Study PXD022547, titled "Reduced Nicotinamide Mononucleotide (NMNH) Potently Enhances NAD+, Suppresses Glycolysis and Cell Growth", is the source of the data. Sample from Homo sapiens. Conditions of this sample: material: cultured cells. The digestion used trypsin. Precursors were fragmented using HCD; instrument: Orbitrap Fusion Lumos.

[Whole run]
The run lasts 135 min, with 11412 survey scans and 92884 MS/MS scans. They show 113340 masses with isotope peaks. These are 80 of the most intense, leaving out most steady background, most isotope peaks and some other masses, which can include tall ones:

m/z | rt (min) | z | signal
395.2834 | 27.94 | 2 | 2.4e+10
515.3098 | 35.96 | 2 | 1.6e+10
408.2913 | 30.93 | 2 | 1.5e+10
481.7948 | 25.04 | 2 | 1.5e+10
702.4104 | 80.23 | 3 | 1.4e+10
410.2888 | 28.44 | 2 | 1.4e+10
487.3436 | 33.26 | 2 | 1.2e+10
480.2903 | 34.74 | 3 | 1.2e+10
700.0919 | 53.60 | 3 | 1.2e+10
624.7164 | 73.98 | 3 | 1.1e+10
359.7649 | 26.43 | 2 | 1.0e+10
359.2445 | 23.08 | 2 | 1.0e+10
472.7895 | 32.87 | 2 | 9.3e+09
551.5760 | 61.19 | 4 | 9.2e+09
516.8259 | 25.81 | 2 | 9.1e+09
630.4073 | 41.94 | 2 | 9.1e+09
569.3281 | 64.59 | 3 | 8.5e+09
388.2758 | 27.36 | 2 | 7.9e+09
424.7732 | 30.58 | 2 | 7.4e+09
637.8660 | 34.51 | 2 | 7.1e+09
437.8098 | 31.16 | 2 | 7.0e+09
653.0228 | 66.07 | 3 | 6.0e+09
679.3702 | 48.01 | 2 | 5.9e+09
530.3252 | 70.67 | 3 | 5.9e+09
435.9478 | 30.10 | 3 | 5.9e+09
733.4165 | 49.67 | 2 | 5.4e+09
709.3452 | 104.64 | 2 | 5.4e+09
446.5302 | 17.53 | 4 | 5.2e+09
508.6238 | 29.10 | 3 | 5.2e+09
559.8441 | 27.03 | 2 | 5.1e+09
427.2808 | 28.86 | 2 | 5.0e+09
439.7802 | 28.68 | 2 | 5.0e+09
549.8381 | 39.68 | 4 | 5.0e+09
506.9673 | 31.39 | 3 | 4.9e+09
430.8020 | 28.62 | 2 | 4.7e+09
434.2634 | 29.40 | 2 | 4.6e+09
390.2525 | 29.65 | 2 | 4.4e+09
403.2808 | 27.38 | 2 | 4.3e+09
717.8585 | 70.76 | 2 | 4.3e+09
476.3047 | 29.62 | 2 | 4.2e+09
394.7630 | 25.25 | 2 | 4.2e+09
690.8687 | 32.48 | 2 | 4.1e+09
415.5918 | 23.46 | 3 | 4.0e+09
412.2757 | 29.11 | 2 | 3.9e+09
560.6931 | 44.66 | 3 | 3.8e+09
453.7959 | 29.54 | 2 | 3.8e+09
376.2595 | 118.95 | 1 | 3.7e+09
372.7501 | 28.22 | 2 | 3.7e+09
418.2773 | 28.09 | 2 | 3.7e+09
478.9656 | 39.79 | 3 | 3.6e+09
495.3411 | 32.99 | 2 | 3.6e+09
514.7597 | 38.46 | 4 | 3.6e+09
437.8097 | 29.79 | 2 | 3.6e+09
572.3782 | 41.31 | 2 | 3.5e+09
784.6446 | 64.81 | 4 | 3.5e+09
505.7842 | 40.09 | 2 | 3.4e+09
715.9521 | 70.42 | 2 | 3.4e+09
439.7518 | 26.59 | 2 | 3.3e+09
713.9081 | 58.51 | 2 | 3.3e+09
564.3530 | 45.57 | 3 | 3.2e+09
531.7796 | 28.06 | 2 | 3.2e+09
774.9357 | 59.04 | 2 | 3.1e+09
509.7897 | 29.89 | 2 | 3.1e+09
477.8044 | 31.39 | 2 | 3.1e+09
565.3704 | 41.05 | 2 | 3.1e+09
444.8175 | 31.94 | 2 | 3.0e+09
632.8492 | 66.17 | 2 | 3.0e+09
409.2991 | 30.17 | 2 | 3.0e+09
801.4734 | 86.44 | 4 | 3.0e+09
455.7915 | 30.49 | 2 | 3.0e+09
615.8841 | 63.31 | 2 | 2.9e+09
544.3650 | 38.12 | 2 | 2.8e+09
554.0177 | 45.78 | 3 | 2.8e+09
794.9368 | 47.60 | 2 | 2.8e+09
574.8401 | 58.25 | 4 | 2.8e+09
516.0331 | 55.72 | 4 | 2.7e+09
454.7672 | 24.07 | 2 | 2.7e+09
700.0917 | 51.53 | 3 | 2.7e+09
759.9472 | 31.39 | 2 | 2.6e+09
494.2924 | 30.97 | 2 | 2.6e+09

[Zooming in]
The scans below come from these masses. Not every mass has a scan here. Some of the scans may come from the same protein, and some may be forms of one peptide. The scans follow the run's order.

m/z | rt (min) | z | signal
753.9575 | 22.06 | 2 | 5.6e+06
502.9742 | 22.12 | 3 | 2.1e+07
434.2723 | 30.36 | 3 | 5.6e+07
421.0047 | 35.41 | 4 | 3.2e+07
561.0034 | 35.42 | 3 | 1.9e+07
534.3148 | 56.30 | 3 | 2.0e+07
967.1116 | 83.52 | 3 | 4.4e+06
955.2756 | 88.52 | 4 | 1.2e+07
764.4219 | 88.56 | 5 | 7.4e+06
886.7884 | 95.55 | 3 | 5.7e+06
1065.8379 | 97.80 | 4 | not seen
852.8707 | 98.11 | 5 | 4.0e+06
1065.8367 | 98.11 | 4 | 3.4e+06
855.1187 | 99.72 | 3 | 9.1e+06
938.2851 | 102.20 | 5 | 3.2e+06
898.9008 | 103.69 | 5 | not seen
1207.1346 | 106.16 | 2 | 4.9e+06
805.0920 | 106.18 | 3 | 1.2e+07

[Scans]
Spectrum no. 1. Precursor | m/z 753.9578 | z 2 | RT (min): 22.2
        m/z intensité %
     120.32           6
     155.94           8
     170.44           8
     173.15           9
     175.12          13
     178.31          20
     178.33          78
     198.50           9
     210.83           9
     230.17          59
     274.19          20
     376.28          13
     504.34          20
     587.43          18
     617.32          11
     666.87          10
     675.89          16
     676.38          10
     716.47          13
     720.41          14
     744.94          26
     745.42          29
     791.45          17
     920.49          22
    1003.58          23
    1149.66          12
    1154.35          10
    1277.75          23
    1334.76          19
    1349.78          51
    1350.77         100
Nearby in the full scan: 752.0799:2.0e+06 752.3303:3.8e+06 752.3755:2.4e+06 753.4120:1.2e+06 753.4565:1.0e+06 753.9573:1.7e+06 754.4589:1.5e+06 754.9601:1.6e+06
Ions assigned: {"whole tag": 230.17, "y1": 376.28, "y2": 504.34, "b1": 587.43, "b2": 716.47, "y4": 720.41, "y5": 791.45, "y6": 920.49, "b5": 1003.58}
Best candidate: [TMT6plex]-K[TMT6plex]EASEQK[TMT6plex]
Reliability: 99%
Next best: n/a
From: DNA polymerase epsilon subunit 3 (POLE3, Q9NRF9)

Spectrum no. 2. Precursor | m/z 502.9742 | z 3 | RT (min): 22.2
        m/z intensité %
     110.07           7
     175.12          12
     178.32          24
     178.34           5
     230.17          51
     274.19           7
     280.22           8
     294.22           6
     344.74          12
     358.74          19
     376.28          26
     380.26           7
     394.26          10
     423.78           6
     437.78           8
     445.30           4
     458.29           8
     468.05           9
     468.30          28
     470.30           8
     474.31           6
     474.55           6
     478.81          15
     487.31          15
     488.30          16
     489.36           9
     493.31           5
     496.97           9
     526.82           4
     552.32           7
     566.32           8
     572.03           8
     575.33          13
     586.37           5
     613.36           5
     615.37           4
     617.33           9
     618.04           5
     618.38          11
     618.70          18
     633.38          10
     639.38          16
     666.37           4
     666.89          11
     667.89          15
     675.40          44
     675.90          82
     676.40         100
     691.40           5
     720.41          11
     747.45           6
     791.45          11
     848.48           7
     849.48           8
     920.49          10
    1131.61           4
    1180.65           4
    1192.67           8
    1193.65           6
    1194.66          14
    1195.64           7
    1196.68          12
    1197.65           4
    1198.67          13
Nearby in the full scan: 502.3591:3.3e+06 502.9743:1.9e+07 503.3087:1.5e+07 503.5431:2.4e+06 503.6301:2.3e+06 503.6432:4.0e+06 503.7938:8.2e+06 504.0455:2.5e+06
Same neutral mass as scan 1, in a different charge state and at about the same time. Recurring here: that scan's y1, y4, y5 and y6.
Ions assigned: {"whole tag": 230.17, "b1²⁺": 294.22, "b2²⁺": 358.74, "y1": 376.28, "b3²⁺": 394.26, "b4²⁺": 437.78, "y2-NH3": 487.31, "precursor-H2O³⁺": 496.97, "b6²⁺": 566.32, "y3-H2O": 615.37, "y3": 633.38, "y4": 720.41, "y5": 791.45, "y6": 920.49}
Best candidate: [TMT6plex]-K[TMT6plex]EASEQK[TMT6plex]
Reliability: 99%
Next best: n/a
From: DNA polymerase epsilon subunit 3 (POLE3, Q9NRF9)

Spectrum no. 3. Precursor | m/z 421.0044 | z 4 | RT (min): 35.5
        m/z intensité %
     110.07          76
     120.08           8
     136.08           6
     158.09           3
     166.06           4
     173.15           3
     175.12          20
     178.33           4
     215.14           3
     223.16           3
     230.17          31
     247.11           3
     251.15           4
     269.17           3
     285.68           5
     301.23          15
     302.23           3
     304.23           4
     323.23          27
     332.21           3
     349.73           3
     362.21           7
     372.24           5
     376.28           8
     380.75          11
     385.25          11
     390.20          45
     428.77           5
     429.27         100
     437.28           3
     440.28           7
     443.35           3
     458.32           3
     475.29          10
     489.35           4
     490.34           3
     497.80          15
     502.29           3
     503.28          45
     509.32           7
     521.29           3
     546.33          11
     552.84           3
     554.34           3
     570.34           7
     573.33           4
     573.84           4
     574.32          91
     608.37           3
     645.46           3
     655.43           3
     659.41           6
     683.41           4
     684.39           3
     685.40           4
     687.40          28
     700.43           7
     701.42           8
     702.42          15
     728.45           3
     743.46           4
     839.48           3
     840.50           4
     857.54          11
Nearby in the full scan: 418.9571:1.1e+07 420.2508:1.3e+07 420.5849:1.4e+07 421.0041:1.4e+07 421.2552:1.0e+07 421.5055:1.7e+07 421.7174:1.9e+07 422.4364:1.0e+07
Ions assigned: {"immonium H": 110.07, "y1-NH3": 158.09, "y1": 175.12, "internal-IH-CO": 223.16, "whole tag": 230.17, "internal-IH": 251.15, "y3²⁺": 323.23, "y6³⁺": 332.21, "a1": 362.21, "y4-NH3²⁺": 372.24, "y4²⁺": 380.75, "b1": 390.20, "y5²⁺": 429.27, "a2": 475.29, "y6²⁺": 497.80, "b2": 503.28, "a3": 546.33, "y7²⁺": 554.34, "internal-PDK[TMT6plex]": 570.34, "b3": 574.32, "y3": 645.46, "a4": 659.41, "b4": 687.40, "y4-NH3": 743.46, "y5": 857.54}
Best candidate: [TMT6plex]-C[Carbamidomethyl]LAIHPDK[TMT6plex]IR
Reliability: 99%
Next best: n/a
From: Echinoderm microtubule-associated protein-like 4 (EML4, Q9HC35)

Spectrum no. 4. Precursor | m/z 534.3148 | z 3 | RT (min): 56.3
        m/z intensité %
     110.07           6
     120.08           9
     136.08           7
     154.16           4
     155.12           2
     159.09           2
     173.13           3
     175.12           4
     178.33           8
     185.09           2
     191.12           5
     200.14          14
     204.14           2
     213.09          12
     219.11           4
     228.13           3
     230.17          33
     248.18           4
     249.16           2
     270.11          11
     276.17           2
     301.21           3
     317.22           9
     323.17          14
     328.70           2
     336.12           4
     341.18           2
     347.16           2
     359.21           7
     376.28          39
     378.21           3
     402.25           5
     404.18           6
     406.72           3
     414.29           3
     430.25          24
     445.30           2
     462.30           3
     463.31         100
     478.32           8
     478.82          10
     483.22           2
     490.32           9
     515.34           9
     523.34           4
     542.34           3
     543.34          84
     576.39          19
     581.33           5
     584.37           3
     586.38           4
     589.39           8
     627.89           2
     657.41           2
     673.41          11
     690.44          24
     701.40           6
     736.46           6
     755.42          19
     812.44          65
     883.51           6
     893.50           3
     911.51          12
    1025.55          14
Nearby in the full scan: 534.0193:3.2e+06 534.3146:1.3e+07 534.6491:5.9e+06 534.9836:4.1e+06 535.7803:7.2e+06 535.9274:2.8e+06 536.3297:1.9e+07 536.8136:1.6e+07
Ions assigned: {"internal-PD-CO": 185.09, "internal-NI-CO": 200.14, "internal-PD": 213.09, "internal-NI": 228.13, "whole tag": 230.17, "internal-PDG": 270.11, "b1": 359.21, "y1": 376.28, "a2": 402.25, "b2": 430.25, "y2-H2O": 445.30, "y2": 463.31, "internal-PDGVN": 483.22, "a3": 515.34, "b3": 543.34, "y3": 576.39, "y4-NH3": 673.41, "y4": 690.44, "b5": 755.42, "b6": 812.44, "a7": 883.51, "b7-H2O": 893.50, "b7": 911.51, "b8": 1025.55}
Best candidate: [TMT6plex]-EALPDGVNISK[TMT6plex]
Reliability: 99%
Next best: n/a
From: DNA polymerase epsilon subunit 3 (POLE3, Q9NRF9)

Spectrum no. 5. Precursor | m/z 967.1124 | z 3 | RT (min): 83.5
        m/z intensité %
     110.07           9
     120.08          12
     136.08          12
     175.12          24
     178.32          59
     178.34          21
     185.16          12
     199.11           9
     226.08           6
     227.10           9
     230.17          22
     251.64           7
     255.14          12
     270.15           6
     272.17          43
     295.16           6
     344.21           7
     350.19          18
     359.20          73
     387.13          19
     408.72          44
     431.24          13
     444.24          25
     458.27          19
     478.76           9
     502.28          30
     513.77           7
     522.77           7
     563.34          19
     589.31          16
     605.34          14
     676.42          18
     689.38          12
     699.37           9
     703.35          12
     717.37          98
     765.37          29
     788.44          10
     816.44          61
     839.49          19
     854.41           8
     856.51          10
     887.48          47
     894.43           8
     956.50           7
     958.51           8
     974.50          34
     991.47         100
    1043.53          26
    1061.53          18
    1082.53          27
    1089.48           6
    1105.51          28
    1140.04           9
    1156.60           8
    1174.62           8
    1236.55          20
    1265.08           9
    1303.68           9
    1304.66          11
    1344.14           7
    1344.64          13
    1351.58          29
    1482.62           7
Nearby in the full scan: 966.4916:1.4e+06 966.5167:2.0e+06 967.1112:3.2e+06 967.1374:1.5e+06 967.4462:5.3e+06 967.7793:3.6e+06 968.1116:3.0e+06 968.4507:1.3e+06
Ions assigned: {"immonium F": 120.08, "y1": 175.12, "internal-PE-CO": 199.11, "internal-PE": 227.10, "whole tag": 230.17, "y2-NH3": 255.14, "y2": 272.17, "b1": 344.21, "y3": 359.20, "internal-PEC[Carbamidomethyl]": 387.13, "b2": 431.24, "y4": 458.27, "b3": 502.28, "b4": 589.31, "y5": 605.34, "a5": 689.38, "b5": 717.37, "y6": 765.37, "b6": 816.44, "b7": 887.48, "b8-H2O": 956.50, "b8": 974.50, "y8": 991.47, "b9-H2O": 1043.53, "b9": 1061.53, "y9": 1105.51, "b10": 1174.62, "y10": 1236.55, "y11": 1351.58, "y12": 1482.62}
Best candidate: [TMT6plex]-NSASQVASSLENMDMNPEC[Carbamidomethyl]FVSPR
Reliability: 99%
Next best: n/a
From: Fermitin family homolog 1 (FERMT1, Q9BQL6)

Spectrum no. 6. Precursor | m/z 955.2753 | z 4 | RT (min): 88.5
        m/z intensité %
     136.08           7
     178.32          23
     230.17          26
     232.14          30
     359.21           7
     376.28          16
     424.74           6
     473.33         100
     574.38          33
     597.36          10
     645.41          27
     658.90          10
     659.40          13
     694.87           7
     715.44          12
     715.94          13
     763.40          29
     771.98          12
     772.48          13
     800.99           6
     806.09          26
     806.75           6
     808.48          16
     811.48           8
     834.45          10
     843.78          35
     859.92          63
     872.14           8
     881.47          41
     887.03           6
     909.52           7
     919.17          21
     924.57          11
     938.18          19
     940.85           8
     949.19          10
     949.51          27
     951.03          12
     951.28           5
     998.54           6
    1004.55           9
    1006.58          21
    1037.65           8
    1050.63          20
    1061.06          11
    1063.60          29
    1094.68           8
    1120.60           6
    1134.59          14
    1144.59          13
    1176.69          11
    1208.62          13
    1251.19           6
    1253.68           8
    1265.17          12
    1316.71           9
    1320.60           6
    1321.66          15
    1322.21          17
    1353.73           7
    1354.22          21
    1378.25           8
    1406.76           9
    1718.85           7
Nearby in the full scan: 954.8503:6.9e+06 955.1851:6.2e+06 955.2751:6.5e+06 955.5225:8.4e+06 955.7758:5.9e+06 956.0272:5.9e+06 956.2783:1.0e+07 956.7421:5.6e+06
Ions assigned: {"immonium Y": 136.08, "whole tag": 230.17, "y1": 376.28, "b5²⁺": 424.74, "y2": 473.33, "y3": 574.38, "y4": 645.41, "b9²⁺": 694.87, "b4-H2O": 715.44, "b15³⁺": 763.40, "b16³⁺": 806.09, "y5": 808.48, "b17³⁺": 843.78, "b12²⁺": 859.92, "b18³⁺": 881.47, "y6": 909.52, "b19³⁺": 919.17, "internal-PK[TMT6plex]DQLL": 924.57, "b20³⁺": 938.18, "y7": 1006.58, "y15²⁺": 1050.63, "y8": 1063.60, "b15²⁺": 1144.59, "y9": 1176.69, "b16²⁺": 1208.62, "b17²⁺": 1265.17, "b19²⁺": 1378.25, "b20²⁺": 1406.76, "b12": 1718.85}
Best candidate: [TMT6plex]-AYLRDFMYVSQDPK[TMT6plex]DQLLLGPTYATPK[TMT6plex]
Reliability: 99%
Next best: n/a
From: Trifunctional enzyme subunit beta, mitochondrial (HADHB, P55084)

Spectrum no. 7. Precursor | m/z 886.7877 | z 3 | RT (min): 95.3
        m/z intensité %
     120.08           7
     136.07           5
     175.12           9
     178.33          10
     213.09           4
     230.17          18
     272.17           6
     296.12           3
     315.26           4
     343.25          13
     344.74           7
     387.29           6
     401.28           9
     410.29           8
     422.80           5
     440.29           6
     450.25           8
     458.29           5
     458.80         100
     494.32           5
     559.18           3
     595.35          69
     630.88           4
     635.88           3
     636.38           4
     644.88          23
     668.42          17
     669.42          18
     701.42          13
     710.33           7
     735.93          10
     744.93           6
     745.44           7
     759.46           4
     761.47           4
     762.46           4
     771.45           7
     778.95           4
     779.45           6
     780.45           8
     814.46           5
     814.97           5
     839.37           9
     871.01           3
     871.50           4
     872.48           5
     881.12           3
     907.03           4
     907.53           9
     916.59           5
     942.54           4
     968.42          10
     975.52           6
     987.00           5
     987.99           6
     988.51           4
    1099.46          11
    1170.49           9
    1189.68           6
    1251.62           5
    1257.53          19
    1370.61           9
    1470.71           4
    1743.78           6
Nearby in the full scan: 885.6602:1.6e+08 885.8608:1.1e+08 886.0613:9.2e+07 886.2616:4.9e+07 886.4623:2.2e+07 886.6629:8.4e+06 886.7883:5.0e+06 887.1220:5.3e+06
Ions assigned: {"immonium F": 120.08, "y1": 175.12, "whole tag": 230.17, "b2²⁺": 344.74, "b3²⁺": 401.28, "y3": 450.25, "b4²⁺": 458.80, "b5²⁺": 494.32, "b7²⁺": 595.35, "b8-H2O²⁺": 635.88, "b8-H2O²⁺ isotope": 636.38, "b8²⁺": 644.88, "b9²⁺": 701.42, "y5": 710.33, "b10-H2O²⁺": 735.93, "b10²⁺": 744.93, "b10²⁺ isotope": 745.44, "b11-H2O²⁺": 771.45, "b11²⁺": 780.45, "y6": 839.37, "precursor-NH3³⁺": 881.12, "b4": 916.59, "y7": 968.42, "y8": 1099.46, "y9": 1170.49, "b7": 1189.68, "y10": 1257.53, "y11": 1370.61}
Best candidate: [TMT6plex]-K[TMT6plex]TLN[Deamidated]ASDVLSAMEEMEFQR
Reliability: 99%
Next best: n/a
From: DNA polymerase epsilon subunit 3 (POLE3, Q9NRF9)

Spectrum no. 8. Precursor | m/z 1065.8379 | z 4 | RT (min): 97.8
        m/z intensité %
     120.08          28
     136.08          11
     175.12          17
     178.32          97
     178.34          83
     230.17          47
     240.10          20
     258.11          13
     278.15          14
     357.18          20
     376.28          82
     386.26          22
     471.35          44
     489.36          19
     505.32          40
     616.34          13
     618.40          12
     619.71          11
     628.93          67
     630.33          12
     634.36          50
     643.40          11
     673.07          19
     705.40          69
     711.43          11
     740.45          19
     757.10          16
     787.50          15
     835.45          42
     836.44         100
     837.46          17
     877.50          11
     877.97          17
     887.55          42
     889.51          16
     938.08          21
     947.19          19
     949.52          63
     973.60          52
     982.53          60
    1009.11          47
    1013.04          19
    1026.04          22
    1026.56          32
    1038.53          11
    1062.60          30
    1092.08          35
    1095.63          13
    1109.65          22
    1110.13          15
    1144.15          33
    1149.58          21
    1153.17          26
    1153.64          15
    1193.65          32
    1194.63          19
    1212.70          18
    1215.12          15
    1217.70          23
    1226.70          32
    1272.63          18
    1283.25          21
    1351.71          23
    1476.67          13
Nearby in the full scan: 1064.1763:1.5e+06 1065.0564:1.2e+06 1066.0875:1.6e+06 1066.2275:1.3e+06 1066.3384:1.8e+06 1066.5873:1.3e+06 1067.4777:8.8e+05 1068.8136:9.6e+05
Ions assigned: {"immonium F": 120.08, "immonium Y": 136.08, "whole tag": 230.17, "y1": 376.28, "b2": 471.35, "y2": 505.32, "b7²⁺": 628.93, "y3": 634.36, "b15³⁺": 673.07, "y4": 705.40, "b10²⁺": 787.50, "y5": 836.44, "b12²⁺": 887.55, "b21³⁺": 889.51, "b13²⁺": 938.08, "y6": 949.52, "b14²⁺": 973.60, "b15²⁺": 1009.11, "y7": 1062.60, "b17²⁺": 1109.65, "b18-H2O²⁺": 1144.15, "b18²⁺": 1153.17, "y8": 1193.65, "b19-H2O²⁺": 1217.70, "b19²⁺": 1226.70, "b20²⁺": 1283.25, "y10": 1351.71}
Best candidate: LK[TMT6plex]PAFIK[TMT6plex]PYGTVTAANSSFLTDGASAMLIMAEEK[TMT6plex]
Reliability: 99%
Next best: n/a
From: Trifunctional enzyme subunit beta, mitochondrial (HADHB, P55084)

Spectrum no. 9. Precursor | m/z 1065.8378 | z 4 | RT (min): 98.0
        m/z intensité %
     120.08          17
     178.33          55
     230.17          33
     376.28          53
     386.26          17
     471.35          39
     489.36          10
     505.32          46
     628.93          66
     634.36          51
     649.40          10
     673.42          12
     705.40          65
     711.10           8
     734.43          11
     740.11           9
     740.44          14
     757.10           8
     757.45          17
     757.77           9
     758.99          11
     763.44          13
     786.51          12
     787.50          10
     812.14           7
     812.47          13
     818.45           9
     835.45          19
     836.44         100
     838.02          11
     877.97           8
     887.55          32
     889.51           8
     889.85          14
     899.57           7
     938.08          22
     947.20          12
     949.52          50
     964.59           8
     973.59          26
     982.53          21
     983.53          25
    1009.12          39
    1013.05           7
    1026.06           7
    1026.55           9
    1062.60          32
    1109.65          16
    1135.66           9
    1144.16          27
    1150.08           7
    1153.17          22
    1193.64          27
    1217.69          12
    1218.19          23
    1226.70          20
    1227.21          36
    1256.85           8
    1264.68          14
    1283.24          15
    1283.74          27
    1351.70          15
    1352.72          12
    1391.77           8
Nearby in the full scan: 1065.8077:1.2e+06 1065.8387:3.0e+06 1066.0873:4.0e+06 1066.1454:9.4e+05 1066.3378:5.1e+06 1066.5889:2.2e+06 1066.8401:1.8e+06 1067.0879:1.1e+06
The same precursor as scan 8 and at about the same time. Recurring here: that scan's y2, y3, y4, y5, y6, y7, y8 and y10.
Ions assigned: {"immonium F": 120.08, "whole tag": 230.17, "y1": 376.28, "b2": 471.35, "y2": 505.32, "b7²⁺": 628.93, "y3": 634.36, "b14³⁺": 649.40, "y4": 705.40, "b16³⁺": 711.10, "b17³⁺": 740.11, "b17³⁺ isotope": 740.44, "b9²⁺": 758.99, "b5": 786.51, "b10²⁺": 787.50, "y5": 836.44, "b11²⁺": 838.02, "b12²⁺": 887.55, "b21³⁺": 889.51, "b21³⁺ isotope": 889.85, "b13²⁺": 938.08, "y6": 949.52, "b14-H2O²⁺": 964.59, "b14²⁺": 973.59, "b15²⁺": 1009.12, "y7": 1062.60, "b17²⁺": 1109.65, "b18-H2O²⁺": 1144.16, "b18²⁺": 1153.17, "y8": 1193.64, "b19-H2O²⁺": 1217.69, "b19-NH3²⁺": 1218.19, "b19²⁺": 1226.70, "b19²⁺ isotope": 1227.21, "b7": 1256.85, "y9": 1264.68, "b20²⁺": 1283.24, "b20²⁺ isotope": 1283.74, "y10": 1351.70}
Best candidate: LK[TMT6plex]PAFIK[TMT6plex]PYGTVTAANSSFLTDGASAMLIMAEEK[TMT6plex]
Reliability: 99%
Next best: n/a
From: Trifunctional enzyme subunit beta, mitochondrial (HADHB, P55084)

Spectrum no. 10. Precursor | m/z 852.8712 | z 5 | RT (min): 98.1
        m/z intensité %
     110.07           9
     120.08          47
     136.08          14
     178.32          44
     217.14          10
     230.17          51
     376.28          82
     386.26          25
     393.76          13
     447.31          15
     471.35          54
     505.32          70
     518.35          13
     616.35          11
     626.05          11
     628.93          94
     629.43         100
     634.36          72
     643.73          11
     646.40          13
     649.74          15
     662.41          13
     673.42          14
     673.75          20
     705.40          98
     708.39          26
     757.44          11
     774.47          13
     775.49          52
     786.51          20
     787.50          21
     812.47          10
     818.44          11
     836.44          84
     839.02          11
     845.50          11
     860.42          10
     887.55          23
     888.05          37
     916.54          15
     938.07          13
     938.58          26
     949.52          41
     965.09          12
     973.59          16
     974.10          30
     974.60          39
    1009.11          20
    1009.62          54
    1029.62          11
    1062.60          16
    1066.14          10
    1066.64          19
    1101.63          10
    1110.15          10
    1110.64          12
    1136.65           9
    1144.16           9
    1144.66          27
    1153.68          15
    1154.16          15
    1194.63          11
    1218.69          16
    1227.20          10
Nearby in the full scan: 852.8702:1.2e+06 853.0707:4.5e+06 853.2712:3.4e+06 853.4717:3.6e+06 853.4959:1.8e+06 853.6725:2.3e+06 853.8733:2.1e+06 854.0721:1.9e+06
Same neutral mass as scan 9, at another charge and at about the same time. The peaks in common include scan 9's b15²⁺, y1, y2, y3, y4, y5, y6 and y7.
Ions assigned: {"immonium F": 120.08, "immonium Y": 136.08, "whole tag": 230.17, "y1": 376.28, "b5²⁺": 393.76, "b2": 471.35, "y2": 505.32, "y3-H2O": 616.35, "b7²⁺": 628.93, "b7²⁺ isotope": 629.43, "y3": 634.36, "y4": 705.40, "b5": 786.51, "b10²⁺": 787.50, "y5": 836.44, "b12²⁺": 887.55, "b12²⁺ isotope": 888.05, "b13²⁺": 938.07, "b13²⁺ isotope": 938.58, "y6": 949.52, "b14-NH3²⁺": 965.09, "b14²⁺": 973.59, "b14²⁺ isotope": 974.10, "b14²⁺ 2nd isotope": 974.60, "b15²⁺": 1009.11, "y7": 1062.60, "b16²⁺": 1066.14, "b16²⁺ isotope": 1066.64, "b18-H2O²⁺": 1144.16, "b18-NH3²⁺": 1144.66}
Best candidate: LK[TMT6plex]PAFIK[TMT6plex]PYGTVTAANSSFLTDGASAMLIMAEEK[TMT6plex]
Reliability: 90%
Next best: n/a
From: Trifunctional enzyme subunit beta, mitochondrial (HADHB, P55084)

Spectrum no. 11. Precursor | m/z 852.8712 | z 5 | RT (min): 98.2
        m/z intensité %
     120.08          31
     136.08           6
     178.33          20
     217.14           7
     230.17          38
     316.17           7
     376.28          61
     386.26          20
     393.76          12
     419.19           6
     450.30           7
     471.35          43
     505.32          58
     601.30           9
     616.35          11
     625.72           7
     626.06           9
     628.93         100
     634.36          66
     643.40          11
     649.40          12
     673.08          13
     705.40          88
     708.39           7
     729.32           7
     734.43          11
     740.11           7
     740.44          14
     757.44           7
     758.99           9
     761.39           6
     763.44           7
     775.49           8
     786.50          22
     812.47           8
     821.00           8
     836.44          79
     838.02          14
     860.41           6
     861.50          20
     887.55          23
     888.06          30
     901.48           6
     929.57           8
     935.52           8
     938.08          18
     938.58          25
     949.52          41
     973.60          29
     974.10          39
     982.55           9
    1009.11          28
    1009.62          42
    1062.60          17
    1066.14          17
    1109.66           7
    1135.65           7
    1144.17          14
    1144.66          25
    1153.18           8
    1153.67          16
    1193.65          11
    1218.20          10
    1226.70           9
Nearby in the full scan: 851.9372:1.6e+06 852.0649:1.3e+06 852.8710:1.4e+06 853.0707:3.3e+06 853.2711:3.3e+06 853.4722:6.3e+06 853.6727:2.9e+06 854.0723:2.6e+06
The same precursor as scan 10 and at about the same time. Shared peaks include scan 10's b16²⁺, y1, y2, y3, y4, y5, y6 and y7.
Ions assigned: {"immonium F": 120.08, "immonium Y": 136.08, "whole tag": 230.17, "internal-PAF": 316.17, "y1": 376.28, "b5²⁺": 393.76, "b6²⁺": 450.30, "b2": 471.35, "y2": 505.32, "y3-H2O": 616.35, "b13³⁺": 625.72, "b13³⁺ isotope": 626.06, "b7²⁺": 628.93, "y3": 634.36, "b14³⁺": 649.40, "b15³⁺": 673.08, "y4": 705.40, "b17³⁺": 740.11, "b17³⁺ isotope": 740.44, "b9²⁺": 758.99, "b5": 786.50, "y5": 836.44, "b11²⁺": 838.02, "b12²⁺": 887.55, "b12²⁺ isotope": 888.06, "b13-NH3²⁺": 929.57, "b13²⁺": 938.08, "b13²⁺ isotope": 938.58, "y6": 949.52, "b14²⁺": 973.60, "b14²⁺ isotope": 974.10, "b15²⁺": 1009.11, "b15²⁺ isotope": 1009.62, "y7": 1062.60, "b16²⁺": 1066.14, "b17²⁺": 1109.66, "b18-H2O²⁺": 1144.17, "b18-NH3²⁺": 1144.66, "b18²⁺": 1153.18, "y8": 1193.65, "b19-NH3²⁺": 1218.20, "b19²⁺": 1226.70}
Best candidate: LK[TMT6plex]PAFIK[TMT6plex]PYGTVTAANSSFLTDGASAMLIMAEEK[TMT6plex]
Reliability: 99%
Next best: n/a
From: Trifunctional enzyme subunit beta, mitochondrial (HADHB, P55084)

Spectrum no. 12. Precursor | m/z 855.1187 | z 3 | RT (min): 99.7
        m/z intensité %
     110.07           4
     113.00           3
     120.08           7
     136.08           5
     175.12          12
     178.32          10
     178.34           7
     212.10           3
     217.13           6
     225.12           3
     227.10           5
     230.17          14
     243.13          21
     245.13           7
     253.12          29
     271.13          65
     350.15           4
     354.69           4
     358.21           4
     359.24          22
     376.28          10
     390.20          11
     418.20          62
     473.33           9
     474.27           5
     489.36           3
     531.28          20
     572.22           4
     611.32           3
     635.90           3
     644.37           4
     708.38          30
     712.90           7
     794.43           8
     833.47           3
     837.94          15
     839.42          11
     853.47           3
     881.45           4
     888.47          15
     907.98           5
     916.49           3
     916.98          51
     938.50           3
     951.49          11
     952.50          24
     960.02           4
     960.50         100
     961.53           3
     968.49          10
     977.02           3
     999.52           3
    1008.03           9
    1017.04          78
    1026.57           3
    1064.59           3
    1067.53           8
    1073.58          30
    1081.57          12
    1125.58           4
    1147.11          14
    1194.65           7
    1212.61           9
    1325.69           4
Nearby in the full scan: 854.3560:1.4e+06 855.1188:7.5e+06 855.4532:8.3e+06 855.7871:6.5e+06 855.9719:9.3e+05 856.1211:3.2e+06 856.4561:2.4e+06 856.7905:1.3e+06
Ions assigned: {"immonium H": 110.07, "immonium F": 120.08, "immonium Y": 136.08, "y1": 175.12, "whole tag": 230.17, "y6²⁺": 354.69, "y3": 359.24, "y4": 474.27, "y5": 611.32, "y6": 708.38, "y7": 839.42, "y8": 952.50, "b15²⁺": 977.02, "y9": 1067.53}
Best candidate: [TMT6plex]-TPFLLSGTSYK[Lactyl]DLMPHDLAR
Reliability: 25%
Next best: none of these, probability 75%
From: Trifunctional enzyme subunit beta, mitochondrial (HADHB, P55084), if the peptide is right

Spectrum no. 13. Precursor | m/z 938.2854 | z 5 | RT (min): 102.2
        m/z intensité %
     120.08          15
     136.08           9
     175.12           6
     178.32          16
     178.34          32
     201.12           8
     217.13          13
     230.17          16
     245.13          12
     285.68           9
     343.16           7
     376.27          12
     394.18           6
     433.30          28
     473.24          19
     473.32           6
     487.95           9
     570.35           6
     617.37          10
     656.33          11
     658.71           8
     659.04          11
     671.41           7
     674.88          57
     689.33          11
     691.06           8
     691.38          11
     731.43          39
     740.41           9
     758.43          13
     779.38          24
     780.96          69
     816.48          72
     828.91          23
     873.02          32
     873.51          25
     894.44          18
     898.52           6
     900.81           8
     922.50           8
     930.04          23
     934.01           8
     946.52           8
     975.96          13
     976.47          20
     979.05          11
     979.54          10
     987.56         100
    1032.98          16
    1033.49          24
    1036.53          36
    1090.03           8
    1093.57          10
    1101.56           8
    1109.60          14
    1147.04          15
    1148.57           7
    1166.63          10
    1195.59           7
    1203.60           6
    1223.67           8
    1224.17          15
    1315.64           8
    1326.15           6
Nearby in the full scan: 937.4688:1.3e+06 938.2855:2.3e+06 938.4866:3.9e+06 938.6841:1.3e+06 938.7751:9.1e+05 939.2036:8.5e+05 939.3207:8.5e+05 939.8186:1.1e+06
Ions assigned: {"immonium F": 120.08, "immonium Y": 136.08, "internal-PF-CO": 217.13, "whole tag": 230.17, "internal-PF": 245.13, "y3²⁺": 285.68, "internal-IND": 343.16, "y1": 376.27, "internal-YMV": 394.18, "y2": 433.30, "internal-DPFI": 473.24, "y3": 570.35, "b8²⁺": 617.37, "y9²⁺": 656.33, "y4": 671.41, "b9²⁺": 674.88, "b10²⁺": 731.43, "y5": 758.43, "b11²⁺": 780.96, "b12²⁺": 816.48, "b13²⁺": 873.02, "b14²⁺": 930.04, "b15-NH3²⁺": 979.05, "b15²⁺": 987.56, "y7": 1036.53, "b19²⁺": 1223.67, "b19²⁺ isotope": 1224.17}
Best candidate: [TMT6plex]-AAFNSGK[TMT6plex]VDIVAINDPFIDLNYMVYM[Oxidation]FQYDSTHGK[TMT6plex]
Reliability: 60%
Next best: [TMT6plex]-AAFNSGK[TMT6plex]VDIVAINDPFIDLNYM[Oxidation]VYMFQYDSTHGK[TMT6plex], probability 40%
These differ only in where the modification sits.
From: Glyceraldehyde-3-phosphate dehydrogenase (GAPDH, P04406)

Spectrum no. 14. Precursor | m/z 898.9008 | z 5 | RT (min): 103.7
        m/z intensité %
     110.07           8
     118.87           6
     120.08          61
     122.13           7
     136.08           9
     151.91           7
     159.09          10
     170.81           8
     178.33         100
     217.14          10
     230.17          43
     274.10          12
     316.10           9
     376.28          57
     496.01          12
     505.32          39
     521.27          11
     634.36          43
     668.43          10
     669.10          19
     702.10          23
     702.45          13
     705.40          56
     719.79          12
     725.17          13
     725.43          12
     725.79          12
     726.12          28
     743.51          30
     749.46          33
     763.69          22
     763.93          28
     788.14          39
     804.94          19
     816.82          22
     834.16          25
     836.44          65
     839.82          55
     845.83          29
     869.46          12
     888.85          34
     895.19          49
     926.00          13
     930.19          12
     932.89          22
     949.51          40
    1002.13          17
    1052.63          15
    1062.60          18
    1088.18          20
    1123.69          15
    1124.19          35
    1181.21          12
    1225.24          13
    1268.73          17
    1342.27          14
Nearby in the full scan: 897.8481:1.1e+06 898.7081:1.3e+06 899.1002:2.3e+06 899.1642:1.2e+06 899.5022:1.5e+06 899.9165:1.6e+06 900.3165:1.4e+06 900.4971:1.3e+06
Against scan 8, the neutral mass is about 230.15 Da heavier. Recurring here: that scan's y1, y2, y3, y4, y5, y6 and y7.
Ions assigned: {"immonium F": 120.08, "immonium Y": 136.08, "whole tag": 230.17, "internal-AN[Deamidated]S": 274.10, "y1": 376.28, "b7³⁺": 496.01, "y2": 505.32, "y3": 634.36, "b12³⁺": 668.43, "b13³⁺": 702.10, "y4": 705.40, "b14³⁺": 725.79, "b14³⁺ isotope": 726.12, "b7²⁺": 743.51, "b15³⁺": 749.46, "b17³⁺": 816.82, "y5": 836.44, "b18³⁺": 845.83, "y6": 949.51, "b12²⁺": 1002.13, "y7": 1062.60, "b14²⁺": 1088.18, "b15²⁺": 1123.69, "b15²⁺ isotope": 1124.19, "b16²⁺": 1181.21}
Best candidate: [TMT6plex]-LK[TMT6plex]PAFIK[TMT6plex]PYGTVTAAN[Deamidated]SSFLTDGASAMLIMAEEK[TMT6plex]
Reliability: 75%
Next best: [TMT6plex]-LK[TMT6plex]PAFIK[TMT6plex]PYGTVTAANSSFLTDGASAMLIMAEEK[TMT6plex] via the M+1 peak, probability 5%; none of these, probability 20%
The 1 Da shift has two readings: isotope or deamidation.
From: Trifunctional enzyme subunit beta, mitochondrial (HADHB, P55084), if the peptide is right

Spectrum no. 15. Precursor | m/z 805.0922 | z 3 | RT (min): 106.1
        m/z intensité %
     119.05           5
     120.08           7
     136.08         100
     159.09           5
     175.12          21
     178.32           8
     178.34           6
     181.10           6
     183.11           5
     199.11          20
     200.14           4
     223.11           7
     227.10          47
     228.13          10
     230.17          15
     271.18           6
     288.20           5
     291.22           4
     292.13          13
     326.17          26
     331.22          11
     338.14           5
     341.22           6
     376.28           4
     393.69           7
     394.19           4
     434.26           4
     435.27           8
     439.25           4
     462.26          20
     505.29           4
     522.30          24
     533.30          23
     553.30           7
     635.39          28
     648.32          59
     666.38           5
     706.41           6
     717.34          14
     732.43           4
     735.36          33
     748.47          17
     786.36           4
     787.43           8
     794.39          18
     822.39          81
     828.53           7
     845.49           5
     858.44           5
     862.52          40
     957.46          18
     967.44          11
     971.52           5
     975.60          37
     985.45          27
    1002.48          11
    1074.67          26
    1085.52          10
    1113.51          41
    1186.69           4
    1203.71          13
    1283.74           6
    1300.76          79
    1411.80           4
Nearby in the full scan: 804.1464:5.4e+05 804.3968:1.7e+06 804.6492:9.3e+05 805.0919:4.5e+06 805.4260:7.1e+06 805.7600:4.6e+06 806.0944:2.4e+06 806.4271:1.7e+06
Ions assigned: {"immonium F": 120.08, "immonium Y": 136.08, "y1": 175.12, "internal-PE-CO": 199.11, "internal-LN-CO": 200.14, "internal-PE": 227.10, "internal-LN": 228.13, "whole tag": 230.17, "y2-NH3": 271.18, "y2": 288.20, "internal-YQ": 292.13, "internal-PEV": 326.17, "b1": 331.22, "internal-SSY": 338.14, "internal-LNI": 341.22, "a2": 434.26, "y3": 435.27, "internal-PEVL": 439.25, "b2": 462.26, "y4": 522.30, "b3": 533.30, "internal-PEVLN": 553.30, "y5": 635.39, "b4": 648.32, "internal-PEVLNI": 666.38, "b5-H2O": 717.34, "b5": 735.36, "y6": 748.47, "y13-H2O²⁺": 787.43, "a6": 794.39, "b6": 822.39, "y7-NH3": 845.49, "y7": 862.52, "a7": 957.46, "b7-H2O": 967.44, "y8": 975.60, "b7": 985.45, "y9": 1074.67, "a8": 1085.52, "b8": 1113.51, "y10-NH3": 1186.69, "y10": 1203.71, "y11-NH3": 1283.74, "y11": 1300.76, "y12-NH3": 1411.80}
Best candidate: [TMT6plex]-TMADSSYQPEVLNILSFLR
Reliability: 99%
Next best: n/a
From: Fermitin family homolog 1 (FERMT1, Q9BQL6)

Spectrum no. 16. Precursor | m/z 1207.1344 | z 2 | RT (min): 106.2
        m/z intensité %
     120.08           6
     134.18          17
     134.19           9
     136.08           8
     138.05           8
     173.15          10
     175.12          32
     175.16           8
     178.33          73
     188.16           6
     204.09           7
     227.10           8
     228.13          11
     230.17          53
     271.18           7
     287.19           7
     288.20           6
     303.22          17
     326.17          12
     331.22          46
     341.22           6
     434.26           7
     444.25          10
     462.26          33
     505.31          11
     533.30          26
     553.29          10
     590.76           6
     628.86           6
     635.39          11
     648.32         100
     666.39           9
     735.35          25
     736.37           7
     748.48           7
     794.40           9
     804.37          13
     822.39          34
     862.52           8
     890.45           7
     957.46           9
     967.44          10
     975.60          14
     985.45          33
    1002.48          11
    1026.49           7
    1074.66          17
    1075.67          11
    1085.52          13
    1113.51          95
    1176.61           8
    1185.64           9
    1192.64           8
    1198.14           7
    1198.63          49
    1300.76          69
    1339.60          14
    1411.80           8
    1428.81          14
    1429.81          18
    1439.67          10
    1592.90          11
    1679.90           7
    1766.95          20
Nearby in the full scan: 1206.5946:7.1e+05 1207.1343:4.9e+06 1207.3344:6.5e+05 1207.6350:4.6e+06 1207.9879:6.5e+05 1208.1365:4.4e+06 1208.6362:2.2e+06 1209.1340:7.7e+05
Same neutral mass as scan 15, at another charge and at about the same time. Shared peaks include scan 15's b8, y1, y2, y5, y7, y8, y9 and y11.
Ions assigned: {"immonium F": 120.08, "immonium Y": 136.08, "y1": 175.12, "internal-PE": 227.10, "internal-LN": 228.13, "whole tag": 230.17, "y2-NH3": 271.18, "y2": 288.20, "a1": 303.22, "internal-PEV": 326.17, "b1": 331.22, "internal-LNI": 341.22, "a2": 434.26, "b2-H2O": 444.25, "b2": 462.26, "a3": 505.31, "b3": 533.30, "y5": 635.39, "b4": 648.32, "internal-PEVLNI": 666.39, "b5": 735.35, "b6-H2O": 804.37, "b6": 822.39, "y7": 862.52, "a7": 957.46, "b7-H2O": 967.44, "y8": 975.60, "b7": 985.45, "y9": 1074.66, "a8": 1085.52, "b8": 1113.51, "precursor-H2O²⁺": 1198.14, "precursor-NH3²⁺": 1198.63, "y11": 1300.76, "b10": 1339.60, "y12-NH3": 1411.80, "y12": 1428.81, "y12 isotope": 1429.81}
Best candidate: [TMT6plex]-TMADSSYQPEVLNILSFLR
Reliability: 99%
Next best: n/a
From: Fermitin family homolog 1 (FERMT1, Q9BQL6)

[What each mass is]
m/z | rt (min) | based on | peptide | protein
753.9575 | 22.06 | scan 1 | [TMT6plex]-K[TMT6plex]EASEQK[TMT6plex] | POLE3
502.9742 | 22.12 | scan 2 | [TMT6plex]-K[TMT6plex]EASEQK[TMT6plex] | POLE3
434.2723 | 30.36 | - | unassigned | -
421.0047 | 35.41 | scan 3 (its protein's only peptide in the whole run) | [TMT6plex]-C[Carbamidomethyl]LAIHPDK[TMT6plex]IR | EML4 (rests on one peptide)
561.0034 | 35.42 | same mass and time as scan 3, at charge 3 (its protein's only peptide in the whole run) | [TMT6plex]-C[Carbamidomethyl]LAIHPDK[TMT6plex]IR | EML4 (rests on one peptide)
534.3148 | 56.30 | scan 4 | [TMT6plex]-EALPDGVNISK[TMT6plex] | POLE3
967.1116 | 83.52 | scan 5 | [TMT6plex]-NSASQVASSLENMDMNPEC[Carbamidomethyl]FVSPR | FERMT1
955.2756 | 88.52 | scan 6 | [TMT6plex]-AYLRDFMYVSQDPK[TMT6plex]DQLLLGPTYATPK[TMT6plex] | HADHB
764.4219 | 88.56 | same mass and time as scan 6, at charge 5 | [TMT6plex]-AYLRDFMYVSQDPK[TMT6plex]DQLLLGPTYATPK[TMT6plex] | HADHB
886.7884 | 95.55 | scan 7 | [TMT6plex]-K[TMT6plex]TLN[Deamidated]ASDVLSAMEEMEFQR | POLE3
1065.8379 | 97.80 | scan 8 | LK[TMT6plex]PAFIK[TMT6plex]PYGTVTAANSSFLTDGASAMLIMAEEK[TMT6plex] | HADHB
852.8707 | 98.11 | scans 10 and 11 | LK[TMT6plex]PAFIK[TMT6plex]PYGTVTAANSSFLTDGASAMLIMAEEK[TMT6plex] | HADHB
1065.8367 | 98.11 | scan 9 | LK[TMT6plex]PAFIK[TMT6plex]PYGTVTAANSSFLTDGASAMLIMAEEK[TMT6plex] | HADHB
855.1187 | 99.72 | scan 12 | [TMT6plex]-TPFLLSGTSYK[Lactyl]DLMPHDLAR (only a guess) | HADHB, if the peptide is right
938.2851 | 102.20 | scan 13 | [TMT6plex]-AAFNSGK[TMT6plex]VDIVAINDPFIDLNYMVYM[Oxidation]FQYDSTHGK[TMT6plex] (site uncertain) | GAPDH
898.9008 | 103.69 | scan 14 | [TMT6plex]-LK[TMT6plex]PAFIK[TMT6plex]PYGTVTAAN[Deamidated]SSFLTDGASAMLIMAEEK[TMT6plex] (uncertain) | HADHB, if the peptide is right
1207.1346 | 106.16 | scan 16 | [TMT6plex]-TMADSSYQPEVLNILSFLR | FERMT1
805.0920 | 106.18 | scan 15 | [TMT6plex]-TMADSSYQPEVLNILSFLR | FERMT1

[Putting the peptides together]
- Scans 1, 2, 4 and 7: 3 peptides of DNA polymerase epsilon subunit 3 (POLE3, Q9NRF9). These scans cover residues 21-31, 62-80 and 100-106 of its 147 residues.
- Scans 5, 15 and 16: 2 peptides of Fermitin family homolog 1 (FERMT1, Q9BQL6). These scans cover residues 476-494 and 499-522 of its 677 residues.
- Scans 6, 8, 9, 10 and 11: 2 peptides of Trifunctional enzyme subunit beta, mitochondrial (HADHB, P55084). These scans cover residues 292-325 and 335-361 of its 474 residues. Scans 12 and 14 may belong here too.